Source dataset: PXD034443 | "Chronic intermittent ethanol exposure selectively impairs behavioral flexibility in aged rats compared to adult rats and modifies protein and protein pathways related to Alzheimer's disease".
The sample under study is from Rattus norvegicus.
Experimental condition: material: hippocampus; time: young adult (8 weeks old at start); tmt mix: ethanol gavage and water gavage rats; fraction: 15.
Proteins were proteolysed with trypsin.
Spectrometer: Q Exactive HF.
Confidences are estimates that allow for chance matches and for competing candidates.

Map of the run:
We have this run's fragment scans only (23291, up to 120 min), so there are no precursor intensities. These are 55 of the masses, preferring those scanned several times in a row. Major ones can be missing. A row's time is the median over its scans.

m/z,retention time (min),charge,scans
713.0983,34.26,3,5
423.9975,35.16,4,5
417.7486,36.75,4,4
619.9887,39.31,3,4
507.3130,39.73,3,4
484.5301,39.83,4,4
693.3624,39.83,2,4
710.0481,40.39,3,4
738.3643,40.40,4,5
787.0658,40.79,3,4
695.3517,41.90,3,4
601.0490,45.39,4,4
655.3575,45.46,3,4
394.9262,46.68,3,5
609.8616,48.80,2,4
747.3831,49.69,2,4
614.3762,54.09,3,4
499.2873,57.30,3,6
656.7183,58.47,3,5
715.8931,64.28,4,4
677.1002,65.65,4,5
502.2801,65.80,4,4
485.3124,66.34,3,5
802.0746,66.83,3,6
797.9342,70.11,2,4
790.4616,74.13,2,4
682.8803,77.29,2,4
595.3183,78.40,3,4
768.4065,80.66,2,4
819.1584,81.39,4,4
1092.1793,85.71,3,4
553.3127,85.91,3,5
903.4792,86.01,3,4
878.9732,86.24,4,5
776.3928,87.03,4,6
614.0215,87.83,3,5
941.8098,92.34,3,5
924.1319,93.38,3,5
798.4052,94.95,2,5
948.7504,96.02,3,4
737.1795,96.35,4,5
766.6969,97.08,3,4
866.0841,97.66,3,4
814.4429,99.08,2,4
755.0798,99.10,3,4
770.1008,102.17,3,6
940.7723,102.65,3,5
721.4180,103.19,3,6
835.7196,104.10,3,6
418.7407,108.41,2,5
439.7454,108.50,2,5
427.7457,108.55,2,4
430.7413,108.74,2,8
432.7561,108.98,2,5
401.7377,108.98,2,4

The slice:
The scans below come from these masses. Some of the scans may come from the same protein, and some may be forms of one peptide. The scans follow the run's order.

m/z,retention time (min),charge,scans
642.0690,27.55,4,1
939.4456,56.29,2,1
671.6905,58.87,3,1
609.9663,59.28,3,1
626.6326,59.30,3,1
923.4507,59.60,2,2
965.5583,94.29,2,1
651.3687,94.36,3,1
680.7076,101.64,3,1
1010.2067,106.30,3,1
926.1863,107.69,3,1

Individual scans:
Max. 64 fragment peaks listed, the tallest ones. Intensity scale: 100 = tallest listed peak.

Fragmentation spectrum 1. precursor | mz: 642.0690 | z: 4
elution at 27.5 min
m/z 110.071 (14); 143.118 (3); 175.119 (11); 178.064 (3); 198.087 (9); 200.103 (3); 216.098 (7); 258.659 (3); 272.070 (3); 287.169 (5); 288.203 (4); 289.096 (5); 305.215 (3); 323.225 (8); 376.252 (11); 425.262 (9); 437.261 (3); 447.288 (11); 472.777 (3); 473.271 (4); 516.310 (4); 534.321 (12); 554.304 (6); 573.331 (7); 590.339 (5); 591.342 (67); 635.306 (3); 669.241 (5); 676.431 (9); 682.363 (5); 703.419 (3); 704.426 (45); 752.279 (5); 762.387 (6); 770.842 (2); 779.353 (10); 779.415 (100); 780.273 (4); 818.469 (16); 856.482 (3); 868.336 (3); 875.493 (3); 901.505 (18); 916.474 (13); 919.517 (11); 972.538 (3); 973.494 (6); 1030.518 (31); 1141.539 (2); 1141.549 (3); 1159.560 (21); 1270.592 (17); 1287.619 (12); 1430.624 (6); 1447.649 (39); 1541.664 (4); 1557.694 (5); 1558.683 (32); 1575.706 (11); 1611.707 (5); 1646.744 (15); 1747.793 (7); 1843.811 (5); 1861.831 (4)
Matched peaks:
- y_1, 175.119
- y_2, 288.203
- y_3, 425.262
- y_4, 554.304
- y_5, 682.363
- y_6, 779.415
- y_7, 916.474
- y_8, 973.494
- y_9, 1030.518
- y_10, 1159.560
- y_11, 1287.619
- y_12, 1447.649
- y_13, 1575.706
- y_14, 1646.744
- y_15, 1747.793
- y_16, 1861.831
- b_1, 376.252
- b_2, 447.288
- b_3, 534.321
- b_4, 591.342
- b_5, 704.426
- b_6, 818.469
- b_7, 919.517
- y_6-NH3, 762.387
- y_10-H2O, 1141.549
- y_11-NH3, 1270.592
- y_11-H2O²⁺, 635.306
- y_12-NH3, 1430.624
- y_13-H2O, 1557.694
- y_13-NH3, 1558.683
- y_13-H2O²⁺, 779.353
- y_16-H2O, 1843.811
- b_3-H2O, 516.310
- b_4-H2O, 573.331
- b_7-H2O, 901.505
- b_8-H2O, 972.538
- a_5, 676.431
- int. NT-H2O, 198.087
- int. AQ, 200.103
- int. NT, 216.098
- int. QC(cam), 289.096
- imm H, 110.071
- cleaved tag, 305.215
First choice: (tmtpro)-AASGLNTAQC(cam)QEGGHPQEHLR
Posterior probability: 99%
Lower-ranked matches: none found
From: Adenylate cyclase type 9 (Adcy9, M0R5U4)

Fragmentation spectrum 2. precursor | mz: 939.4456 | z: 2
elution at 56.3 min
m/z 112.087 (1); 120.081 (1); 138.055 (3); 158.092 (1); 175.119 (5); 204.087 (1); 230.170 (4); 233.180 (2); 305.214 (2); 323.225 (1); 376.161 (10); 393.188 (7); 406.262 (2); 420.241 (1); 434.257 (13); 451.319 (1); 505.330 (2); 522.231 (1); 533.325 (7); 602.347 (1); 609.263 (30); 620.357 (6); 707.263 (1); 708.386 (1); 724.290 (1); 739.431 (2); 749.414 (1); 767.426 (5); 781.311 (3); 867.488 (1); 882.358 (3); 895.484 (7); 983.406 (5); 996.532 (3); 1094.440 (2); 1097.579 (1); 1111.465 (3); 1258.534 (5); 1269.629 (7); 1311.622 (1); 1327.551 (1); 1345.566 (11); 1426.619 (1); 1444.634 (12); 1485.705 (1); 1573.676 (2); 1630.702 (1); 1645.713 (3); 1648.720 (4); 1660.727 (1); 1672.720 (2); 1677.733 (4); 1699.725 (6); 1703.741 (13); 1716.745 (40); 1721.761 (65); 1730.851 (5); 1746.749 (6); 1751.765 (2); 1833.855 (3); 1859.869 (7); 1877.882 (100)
Matched peaks:
- y_1, 175.119
- y_2, 393.188
- y_3, 522.231
- y_4, 609.263
- y_5, 724.290
- y_6, 781.311
- y_7, 882.358
- y_8, 983.406
- y_9, 1111.465
- y_10, 1258.534
- y_11, 1345.566
- y_12, 1444.634
- b_1, 434.257
- b_2, 533.325
- b_3, 620.357
- b_4, 767.426
- b_5, 895.484
- b_6, 996.532
- b_7, 1097.579
- b_9, 1269.629
- b_11, 1485.705
- y_1-NH3, 158.092
- y_2-NH3, 376.161
- y_5-NH3, 707.263
- y_9-NH3, 1094.440
- y_11-H2O, 1327.551
- y_12-H2O, 1426.619
- b_3-H2O, 602.347
- b_4-H2O, 749.414
- a_1, 406.262
- a_2, 505.330
- a_4, 739.431
- a_5, 867.488
- parent, 1877.882
- imm R-NH3, 112.087
- imm F, 120.081
- cleaved tag, 305.214
First choice: (tmtpro)-EVSFQTTGDSEW(diox)R
Posterior probability: 90%
Lower-ranked matches: none found
From: Complement component 1 Q subcomponent-binding protein, mitochondrial (C1qbp, O35796)

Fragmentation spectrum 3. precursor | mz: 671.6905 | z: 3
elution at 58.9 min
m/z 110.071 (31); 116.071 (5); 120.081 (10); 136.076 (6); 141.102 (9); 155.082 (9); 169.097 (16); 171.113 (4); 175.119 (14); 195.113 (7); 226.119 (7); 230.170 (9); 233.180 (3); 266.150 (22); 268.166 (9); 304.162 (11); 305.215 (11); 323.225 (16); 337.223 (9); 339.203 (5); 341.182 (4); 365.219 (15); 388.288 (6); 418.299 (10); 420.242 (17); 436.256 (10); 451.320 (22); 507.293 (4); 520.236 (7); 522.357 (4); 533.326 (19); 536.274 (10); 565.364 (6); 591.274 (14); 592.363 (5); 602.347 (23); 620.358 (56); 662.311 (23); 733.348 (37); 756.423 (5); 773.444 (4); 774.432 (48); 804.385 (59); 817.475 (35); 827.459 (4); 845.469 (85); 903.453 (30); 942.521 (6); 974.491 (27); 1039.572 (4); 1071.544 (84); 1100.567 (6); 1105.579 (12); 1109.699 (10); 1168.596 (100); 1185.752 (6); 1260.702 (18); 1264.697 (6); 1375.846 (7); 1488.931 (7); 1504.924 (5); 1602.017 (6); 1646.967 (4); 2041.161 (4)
Matched peaks:
- y_1, 175.119
- y_2, 304.162
- y_4, 520.236
- y_5, 591.274
- y_6, 662.311
- y_7, 733.348
- y_8, 804.385
- y_9, 903.453
- y_10, 974.491
- y_11, 1071.544
- y_11²⁺, 536.274
- y_12, 1168.596
- b_1, 420.242
- b_2, 533.326
- b_3, 620.358
- b_5, 774.432
- b_6, 845.469
- b_7, 942.521
- b_8, 1039.572
- b_3-H2O, 602.347
- b_5-H2O, 756.423
- b_6-H2O, 827.459
- a_3, 592.363
- a_6, 817.475
- int. AP-CO, 141.102
- int. PG, 155.082
- int. AP, 169.097
- int. AV, 171.113
- int. PP, 195.113
- int. PGA, 226.119
- int. APP, 266.150
- int. PAV, 268.166
- int. PAVA, 339.203
- int. PPAV, 365.219
- int. PPAVA, 436.256
- int. PPAVAA, 507.293
- cleaved tag, 305.215
First choice: (tmtpro)-DLSPGAPPAVAAAASEER
Posterior probability: 99%
Lower-ranked matches: none found
From: HECT-type E3 ubiquitin transferase (Hectd2, A0A0G2JYF3)

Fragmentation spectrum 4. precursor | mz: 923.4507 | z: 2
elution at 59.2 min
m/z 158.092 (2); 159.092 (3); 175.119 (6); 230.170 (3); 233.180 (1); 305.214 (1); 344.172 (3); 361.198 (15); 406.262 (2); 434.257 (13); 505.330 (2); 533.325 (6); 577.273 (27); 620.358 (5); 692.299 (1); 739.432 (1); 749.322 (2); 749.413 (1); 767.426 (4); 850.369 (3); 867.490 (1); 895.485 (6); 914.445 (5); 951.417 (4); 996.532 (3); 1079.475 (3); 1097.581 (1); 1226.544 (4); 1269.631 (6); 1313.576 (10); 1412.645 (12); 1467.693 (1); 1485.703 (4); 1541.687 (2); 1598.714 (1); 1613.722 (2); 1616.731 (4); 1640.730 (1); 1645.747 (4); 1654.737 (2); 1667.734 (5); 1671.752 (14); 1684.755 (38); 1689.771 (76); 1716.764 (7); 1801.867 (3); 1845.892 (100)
Relative to scan 2, this peptide measures about 31.99 Da lighter. The peaks in common include scan 2's b_3, b_4, b_5, b_6, b_7, b_9, b_11 and y_1. Shifted by that mass: that scan's y_2 to 361.198, y_4 to 577.273, y_5 to 692.299, y_6 to 749.322, y_7 to 850.369.
Matched peaks:
- y_1, 175.119
- y_2, 361.198
- y_4, 577.273
- y_5, 692.299
- y_6, 749.322
- y_7, 850.369
- y_8, 951.417
- y_9, 1079.475
- y_10, 1226.544
- y_11, 1313.576
- y_12, 1412.645
- b_1, 434.257
- b_2, 533.325
- b_3, 620.358
- b_4, 767.426
- b_5, 895.485
- b_6, 996.532
- b_7, 1097.581
- b_9, 1269.631
- b_11, 1485.703
- y_1-NH3, 158.092
- y_2-NH3, 344.172
- b_4-H2O, 749.413
- b_11-H2O, 1467.693
- a_1, 406.262
- a_2, 505.330
- a_4, 739.432
- a_5, 867.490
- parent-H2O²⁺, 914.445
- parent, 1845.892
- imm W, 159.092
- cleaved tag, 305.214
First choice: (tmtpro)-EVSFQTTGDSEWR
Posterior probability: 99%
Lower-ranked matches: none found
From: Complement component 1 Q subcomponent-binding protein, mitochondrial (C1qbp, O35796)

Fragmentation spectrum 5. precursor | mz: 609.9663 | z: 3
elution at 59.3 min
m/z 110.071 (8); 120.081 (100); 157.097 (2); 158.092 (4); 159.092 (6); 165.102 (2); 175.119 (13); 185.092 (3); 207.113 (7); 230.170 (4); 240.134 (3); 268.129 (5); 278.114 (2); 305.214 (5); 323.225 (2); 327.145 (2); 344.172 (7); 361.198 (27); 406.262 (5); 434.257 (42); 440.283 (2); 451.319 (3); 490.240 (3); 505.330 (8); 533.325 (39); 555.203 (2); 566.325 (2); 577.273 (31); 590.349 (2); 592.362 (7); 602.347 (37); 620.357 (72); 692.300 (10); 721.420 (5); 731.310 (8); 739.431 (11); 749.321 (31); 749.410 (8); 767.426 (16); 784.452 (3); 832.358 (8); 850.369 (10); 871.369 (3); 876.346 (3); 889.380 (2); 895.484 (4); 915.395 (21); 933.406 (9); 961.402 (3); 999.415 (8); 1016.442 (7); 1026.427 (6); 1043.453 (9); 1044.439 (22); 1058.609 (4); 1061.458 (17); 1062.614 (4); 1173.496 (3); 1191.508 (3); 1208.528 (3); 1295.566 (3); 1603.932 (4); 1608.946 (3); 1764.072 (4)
Compared with scan 4, the neutral mass is about 18.01 Da lighter. Shared peaks include that scan's b_4, b_5, y_1, y_2, y_4, y_5, y_6 and y_7. Shifted by that mass: scan 4's y_8 to 933.406, y_9 to 1061.458, y_10 to 1208.528, y_11 to 1295.566.
Matched peaks:
- y_1, 175.119
- y_2, 361.198
- y_3, 490.240
- y_4, 577.273
- y_5, 692.300
- y_6, 749.321
- y_7, 850.369
- y_8, 933.406
- y_9, 1061.458
- y_10, 1208.528
- y_11, 1295.566
- b_1, 434.257
- b_2, 533.325
- b_3, 620.357
- b_4, 767.426
- b_5, 895.484
- y_1-NH3, 158.092
- y_2-NH3, 344.172
- y_6-H2O, 731.310
- y_7-H2O, 832.358
- y_8-H2O, 915.395
- y_9-H2O, 1043.453
- y_9-NH3, 1044.439
- y_10-NH3, 1191.508
- b_3-H2O, 602.347
- b_4-H2O, 749.410
- a_1, 406.262
- a_2, 505.330
- a_3, 592.362
- a_4, 739.431
- int. T(-h2o)T-CO, 157.097
- int. T(-h2o)T, 185.092
- imm F, 120.081
- imm W, 159.092
- cleaved tag, 305.214
First choice: (tmtpro)-EVSFQT(-h2o)TGDSEWR
Posterior probability: 80%
Lower-ranked matches: (tmtpro)-EVSFQTT(-h2o)GDSEWR (5%)
Same sequence; the site is what is uncertain.
From: Complement component 1 Q subcomponent-binding protein, mitochondrial (C1qbp, O35796)

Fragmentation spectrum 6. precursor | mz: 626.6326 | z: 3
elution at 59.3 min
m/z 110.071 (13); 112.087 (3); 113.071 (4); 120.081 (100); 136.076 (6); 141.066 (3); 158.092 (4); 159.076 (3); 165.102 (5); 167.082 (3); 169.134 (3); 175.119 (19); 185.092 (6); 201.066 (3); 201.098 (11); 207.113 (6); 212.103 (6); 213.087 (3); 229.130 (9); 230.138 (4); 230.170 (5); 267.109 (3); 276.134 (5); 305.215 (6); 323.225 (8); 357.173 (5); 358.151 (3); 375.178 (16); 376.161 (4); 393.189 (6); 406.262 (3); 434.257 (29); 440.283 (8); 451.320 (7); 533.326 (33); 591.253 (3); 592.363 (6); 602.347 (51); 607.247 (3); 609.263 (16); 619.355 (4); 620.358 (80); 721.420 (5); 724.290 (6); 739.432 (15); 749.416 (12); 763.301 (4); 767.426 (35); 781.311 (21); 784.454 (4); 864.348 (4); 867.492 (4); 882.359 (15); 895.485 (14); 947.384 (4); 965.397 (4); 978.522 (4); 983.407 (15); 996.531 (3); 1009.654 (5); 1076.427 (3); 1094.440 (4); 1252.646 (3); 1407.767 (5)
The same neutral mass as scan 2, in a different charge state, but 3 min later. The peaks in common include scan 2's b_6, y_1, y_2, y_4, y_5, y_6, y_7 and y_8.
Matched peaks:
- y_1, 175.119
- y_2, 393.189
- y_4, 609.263
- y_5, 724.290
- y_6, 781.311
- y_7, 882.359
- y_8, 983.407
- b_1, 434.257
- b_2, 533.326
- b_3, 620.358
- b_4, 767.426
- b_5, 895.485
- b_6, 996.531
- y_1-NH3, 158.092
- y_2-H2O, 375.178
- y_2-NH3, 376.161
- y_4-H2O, 591.253
- y_6-H2O, 763.301
- y_7-H2O, 864.348
- y_8-H2O, 965.397
- y_9-NH3, 1094.440
- b_3-H2O, 602.347
- b_4-H2O, 749.416
- b_6-H2O, 978.522
- a_1, 406.262
- a_3, 592.363
- a_4, 739.432
- a_5, 867.492
- int. TG-H2O, 141.066
- int. TG, 159.076
- int. FQ, 276.134
- imm R-NH3, 112.087
- imm F, 120.081
- cleaved tag, 305.215
First choice: (tmtpro)-EVSFQTTGDSEW(diox)R
Posterior probability: 90%
Lower-ranked matches: none found
From: Complement component 1 Q subcomponent-binding protein, mitochondrial (C1qbp, O35796)

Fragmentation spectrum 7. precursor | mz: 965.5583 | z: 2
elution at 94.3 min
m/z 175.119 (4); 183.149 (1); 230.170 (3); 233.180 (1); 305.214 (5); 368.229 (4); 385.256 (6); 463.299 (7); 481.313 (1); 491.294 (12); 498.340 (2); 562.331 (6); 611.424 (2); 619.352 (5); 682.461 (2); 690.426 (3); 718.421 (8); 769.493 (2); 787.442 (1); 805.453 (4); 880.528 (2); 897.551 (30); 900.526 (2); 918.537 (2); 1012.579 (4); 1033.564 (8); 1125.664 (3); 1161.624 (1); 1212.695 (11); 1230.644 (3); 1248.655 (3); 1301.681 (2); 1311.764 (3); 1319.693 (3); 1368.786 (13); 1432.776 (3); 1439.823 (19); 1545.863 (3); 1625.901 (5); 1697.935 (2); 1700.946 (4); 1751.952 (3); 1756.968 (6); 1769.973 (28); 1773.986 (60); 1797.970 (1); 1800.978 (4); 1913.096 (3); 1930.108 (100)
Matched peaks:
- y_1, 175.119
- y_3, 385.256
- y_4, 498.340
- y_5, 611.424
- y_6, 682.461
- y_7, 769.493
- y_8, 897.551
- y_9, 1012.579
- y_10, 1125.664
- y_11, 1212.695
- y_12, 1311.764
- y_13, 1368.786
- y_14, 1439.823
- b_1, 491.294
- b_2, 562.331
- b_3, 619.352
- b_4, 718.421
- b_5, 805.453
- b_6, 918.537
- b_7, 1033.564
- b_8, 1161.624
- b_9, 1248.655
- b_10, 1319.693
- b_11, 1432.776
- b_12, 1545.863
- y_3-NH3, 368.229
- y_4-NH3, 481.313
- y_8-NH3, 880.528
- b_5-H2O, 787.442
- b_6-H2O, 900.526
- b_9-H2O, 1230.644
- b_10-H2O, 1301.681
- a_1, 463.299
- a_4, 690.426
- parent, 1930.108
- cleaved tag, 305.214
First choice: (tmtpro)-WAGVSLDQSALLPLR
Posterior probability: 99%
Lower-ranked matches: none found
From: Adenylate cyclase type 9 (Adcy9, M0R5U4)

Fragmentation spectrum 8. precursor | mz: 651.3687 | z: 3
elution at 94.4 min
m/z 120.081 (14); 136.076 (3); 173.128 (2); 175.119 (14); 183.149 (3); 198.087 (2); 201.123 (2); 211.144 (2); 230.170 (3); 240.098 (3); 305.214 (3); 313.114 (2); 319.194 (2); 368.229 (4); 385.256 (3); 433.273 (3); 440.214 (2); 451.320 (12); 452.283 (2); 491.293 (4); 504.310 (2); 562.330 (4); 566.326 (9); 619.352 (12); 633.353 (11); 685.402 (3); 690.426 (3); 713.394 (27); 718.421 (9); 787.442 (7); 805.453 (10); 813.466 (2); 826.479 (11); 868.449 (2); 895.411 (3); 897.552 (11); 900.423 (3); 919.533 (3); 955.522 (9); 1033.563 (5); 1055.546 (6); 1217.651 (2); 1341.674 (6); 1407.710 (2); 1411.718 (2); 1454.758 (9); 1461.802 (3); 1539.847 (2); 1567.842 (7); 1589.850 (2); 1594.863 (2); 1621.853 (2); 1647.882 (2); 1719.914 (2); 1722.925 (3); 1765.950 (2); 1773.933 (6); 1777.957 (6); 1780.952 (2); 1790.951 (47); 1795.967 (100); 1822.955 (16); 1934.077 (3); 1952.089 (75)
Compared with scan 7, the neutral mass is about 21.98 Da heavier. Recurring here: scan 7's b_1, b_2, b_3, b_4, b_5, y_1, y_3 and y_8. Shifted by that mass: scan 7's b_7 to 1055.546, b_10 to 1341.674, b_11 to 1454.758, b_12 to 1567.842, y_14 to 1461.802.
Matched peaks:
- y_1, 175.119
- y_3, 385.256
- y_8, 897.552
- y_14, 1461.802
- b_1, 491.293
- b_2, 562.330
- b_3, 619.352
- b_4, 718.421
- b_5, 805.453
- b_7, 1055.546
- b_10, 1341.674
- b_11, 1454.758
- b_12, 1567.842
- y_3-NH3, 368.229
- y_11-NH3, 1217.651
- b_5-H2O, 787.442
- b_13-NH3, 1647.882
- a_4, 690.426
- a_12, 1539.847
- parent, 1952.089
- cleaved tag, 305.214
First choice: (tmtpro)-WAGVSLDQSALLPLR plus a sodium ion in place of a proton (+21.982 Da), site not determined
Posterior probability: 90%
Lower-ranked matches: none found
From: Adenylate cyclase type 9 (Adcy9, M0R5U4)

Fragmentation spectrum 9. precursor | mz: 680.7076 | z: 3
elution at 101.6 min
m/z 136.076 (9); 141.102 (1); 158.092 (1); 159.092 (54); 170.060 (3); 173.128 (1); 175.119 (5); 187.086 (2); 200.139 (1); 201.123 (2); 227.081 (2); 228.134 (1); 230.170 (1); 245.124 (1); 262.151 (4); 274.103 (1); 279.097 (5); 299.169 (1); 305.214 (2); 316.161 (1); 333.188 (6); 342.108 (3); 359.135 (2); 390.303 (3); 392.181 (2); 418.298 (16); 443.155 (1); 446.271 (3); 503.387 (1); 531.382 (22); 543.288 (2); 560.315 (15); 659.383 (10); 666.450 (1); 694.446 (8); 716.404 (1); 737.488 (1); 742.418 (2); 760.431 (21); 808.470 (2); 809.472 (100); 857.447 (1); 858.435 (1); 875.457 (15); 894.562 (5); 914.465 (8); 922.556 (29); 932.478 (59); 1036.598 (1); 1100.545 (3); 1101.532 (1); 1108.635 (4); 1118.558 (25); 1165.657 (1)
Matched peaks:
- y_1, 175.119
- y_2, 262.151
- y_3, 333.188
- y_4, 446.271
- y_5, 560.315
- y_6, 659.383
- y_7, 760.431
- y_8, 875.457
- y_9, 932.478
- y_10, 1118.558
- b_1, 418.298
- b_2, 531.382
- b_3, 694.446
- b_4, 809.472
- b_5, 922.556
- b_6, 1108.635
- b_7, 1165.657
- y_1-NH3, 158.092
- y_2-NH3, 245.124
- y_3-NH3, 316.161
- y_5-NH3, 543.288
- y_7-H2O, 742.418
- y_8-H2O, 857.447
- y_8-NH3, 858.435
- y_9-H2O, 914.465
- y_10-H2O, 1100.545
- y_10-NH3, 1101.532
- a_1, 390.303
- a_2, 503.387
- a_3, 666.450
- a_5, 894.562
- int. TV-CO, 173.128
- int. NI-CO, 200.139
- int. TV, 201.123
- int. NI, 228.134
- int. GDT, 274.103
- int. YD, 279.097
- int. NIA, 299.169
- int. WGD, 359.135
- int. LYD, 392.181
- imm Y, 136.076
- imm W, 159.092
- cleaved tag, 305.214
First choice: (tmtpro)-LLYDIWGDTVNIASR
Posterior probability: 99%
Lower-ranked matches: none found
From: Adenylate cyclase type 9 (Adcy9, M0R5U4)

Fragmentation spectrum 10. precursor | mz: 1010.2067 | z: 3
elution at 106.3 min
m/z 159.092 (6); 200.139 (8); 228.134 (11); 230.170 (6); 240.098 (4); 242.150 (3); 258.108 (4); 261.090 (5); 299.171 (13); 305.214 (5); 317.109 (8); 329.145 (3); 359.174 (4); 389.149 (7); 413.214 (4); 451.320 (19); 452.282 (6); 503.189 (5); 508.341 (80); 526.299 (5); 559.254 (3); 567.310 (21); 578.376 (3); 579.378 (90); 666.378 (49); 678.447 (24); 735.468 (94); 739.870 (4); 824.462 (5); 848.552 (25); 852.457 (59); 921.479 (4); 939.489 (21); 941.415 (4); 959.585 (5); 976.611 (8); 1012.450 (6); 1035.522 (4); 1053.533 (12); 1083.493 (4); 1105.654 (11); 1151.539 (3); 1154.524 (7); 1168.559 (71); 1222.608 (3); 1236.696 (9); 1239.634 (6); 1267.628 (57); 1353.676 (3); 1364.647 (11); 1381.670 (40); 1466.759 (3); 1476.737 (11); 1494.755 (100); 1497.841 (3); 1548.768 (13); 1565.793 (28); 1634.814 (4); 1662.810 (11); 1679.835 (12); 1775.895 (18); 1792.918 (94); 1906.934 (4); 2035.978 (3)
Matched peaks:
- y_1, 451.320
- y_2, 508.341
- y_3, 579.378
- y_4, 678.447
- y_5, 735.468
- y_6, 848.552
- y_7, 976.611
- y_8, 1105.654
- y_9, 1236.696
- b_1, 452.282
- b_2, 567.310
- b_3, 666.378
- b_4, 852.457
- b_5, 939.489
- b_6, 1053.533
- b_7, 1168.559
- b_8, 1267.628
- b_9, 1381.670
- b_10, 1494.755
- b_11, 1565.793
- b_12, 1679.835
- b_13, 1792.918
- y_7-NH3, 959.585
- b_5-H2O, 921.479
- b_6-H2O, 1035.522
- b_7-NH3, 1151.539
- b_9-NH3, 1364.647
- b_10-H2O, 1476.737
- b_11-NH3, 1548.768
- b_12-NH3, 1662.810
- b_13-NH3, 1775.895
- b_14-NH3, 1906.934
- b_15-NH3, 2035.978
- a_4, 824.462
- a_8, 1239.634
- a_9, 1353.676
- a_10, 1466.759
- int. NL-CO, 200.139
- int. NL, 228.134
- int. EQ-H2O, 240.098
- int. QL, 242.150
- int. EQ, 258.108
- int. ME, 261.090
- int. NLA, 299.171
- int. SND, 317.109
- int. NDV, 329.145
- int. NLM, 359.174
- int. MEQ, 389.149
- int. NLAN, 413.214
- int. WSND, 503.189
- imm W, 159.092
- cleaved tag, 305.214
First choice: (tmtpro)-FDVWSNDVNLANLMEQLGVAGK(tmtpro)
Posterior probability: 99%
Lower-ranked matches: none found
From: Adenylate cyclase type 9 (Adcy9, M0R5U4)

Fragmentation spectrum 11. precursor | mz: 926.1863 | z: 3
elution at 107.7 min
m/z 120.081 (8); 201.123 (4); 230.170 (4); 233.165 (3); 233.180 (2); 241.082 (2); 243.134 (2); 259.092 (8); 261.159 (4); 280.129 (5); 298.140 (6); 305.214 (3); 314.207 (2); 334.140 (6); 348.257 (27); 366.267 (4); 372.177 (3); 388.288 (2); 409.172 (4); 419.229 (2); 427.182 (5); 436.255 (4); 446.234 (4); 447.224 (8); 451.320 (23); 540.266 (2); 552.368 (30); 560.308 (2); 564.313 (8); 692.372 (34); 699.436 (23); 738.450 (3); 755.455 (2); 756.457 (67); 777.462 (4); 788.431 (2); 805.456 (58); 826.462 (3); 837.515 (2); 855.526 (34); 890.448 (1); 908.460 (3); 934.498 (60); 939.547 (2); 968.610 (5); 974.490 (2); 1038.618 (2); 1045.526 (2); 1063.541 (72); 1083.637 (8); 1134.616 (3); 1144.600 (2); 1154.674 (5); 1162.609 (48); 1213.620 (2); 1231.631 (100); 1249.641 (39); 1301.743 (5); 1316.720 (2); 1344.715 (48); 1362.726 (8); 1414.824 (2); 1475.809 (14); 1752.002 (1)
Matched peaks:
- y_1, 451.320
- y_2, 552.368
- y_3, 699.436
- y_4, 756.457
- y_5, 855.526
- y_6, 968.610
- y_7, 1083.637
- y_8, 1154.674
- y_9, 1301.743
- y_10, 1414.824
- b_1, 436.255
- b_2, 564.313
- b_3, 692.372
- b_4, 805.456
- b_5, 934.498
- b_6, 1063.541
- b_7, 1162.609
- b_8, 1249.641
- b_9, 1362.726
- b_10, 1475.809
- y_4-H2O, 738.450
- y_5-H2O, 837.515
- y_11-H2O²⁺, 755.455
- b_4-NH3, 788.431
- b_6-H2O, 1045.526
- b_7-H2O, 1144.600
- b_8-H2O, 1231.631
- b_9-H2O, 1344.715
- a_4, 777.462
- a_7, 1134.616
- int. SI, 201.123
- int. LF-CO, 233.165
- int. EE-H2O, 241.082
- int. IE, 243.134
- int. EE, 259.092
- int. LF, 261.159
- int. SIL, 314.207
- int. FAD, 334.140
- int. IEE, 372.177
- int. LFAD, 447.224
- imm F, 120.081
- cleaved tag, 305.214
First choice: (tmtpro)-MQQIEEVSILFADIVGFTK(tmtpro)
Posterior probability: 99%
Lower-ranked matches: none found
From: Adenylate cyclase type 9 (Adcy9, M0R5U4)

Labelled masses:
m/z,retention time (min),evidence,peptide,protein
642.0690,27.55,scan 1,(tmtpro)-AASGLNTAQC(cam)QEGGHPQEHLR,Adcy9
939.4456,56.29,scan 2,(tmtpro)-EVSFQTTGDSEW(diox)R,C1qbp
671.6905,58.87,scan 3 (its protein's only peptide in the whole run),(tmtpro)-DLSPGAPPAVAAAASEER,Hectd2 (rests on one peptide)
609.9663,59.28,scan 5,(tmtpro)-EVSFQT(-h2o)TGDSEWR (site uncertain),C1qbp
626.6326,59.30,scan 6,(tmtpro)-EVSFQTTGDSEW(diox)R,C1qbp
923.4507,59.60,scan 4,(tmtpro)-EVSFQTTGDSEWR,C1qbp
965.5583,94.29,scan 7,(tmtpro)-WAGVSLDQSALLPLR,Adcy9
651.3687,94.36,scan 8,"(tmtpro)-WAGVSLDQSALLPLR, carrying a sodium ion in place of a proton (+21.982 Da) at an undetermined site",Adcy9
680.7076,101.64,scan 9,(tmtpro)-LLYDIWGDTVNIASR,Adcy9
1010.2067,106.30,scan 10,(tmtpro)-FDVWSNDVNLANLMEQLGVAGK(tmtpro),Adcy9
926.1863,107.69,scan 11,(tmtpro)-MQQIEEVSILFADIVGFTK(tmtpro),Adcy9

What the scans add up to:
- Scans 1, 7, 8, 9, 10 and 11: 5 peptides of Adenylate cyclase type 9 (Adcy9, M0R5U4). These scans cover residues 387-405, 507-528, 721-735, 1136-1156 and 1202-1216 of its 1373 residues.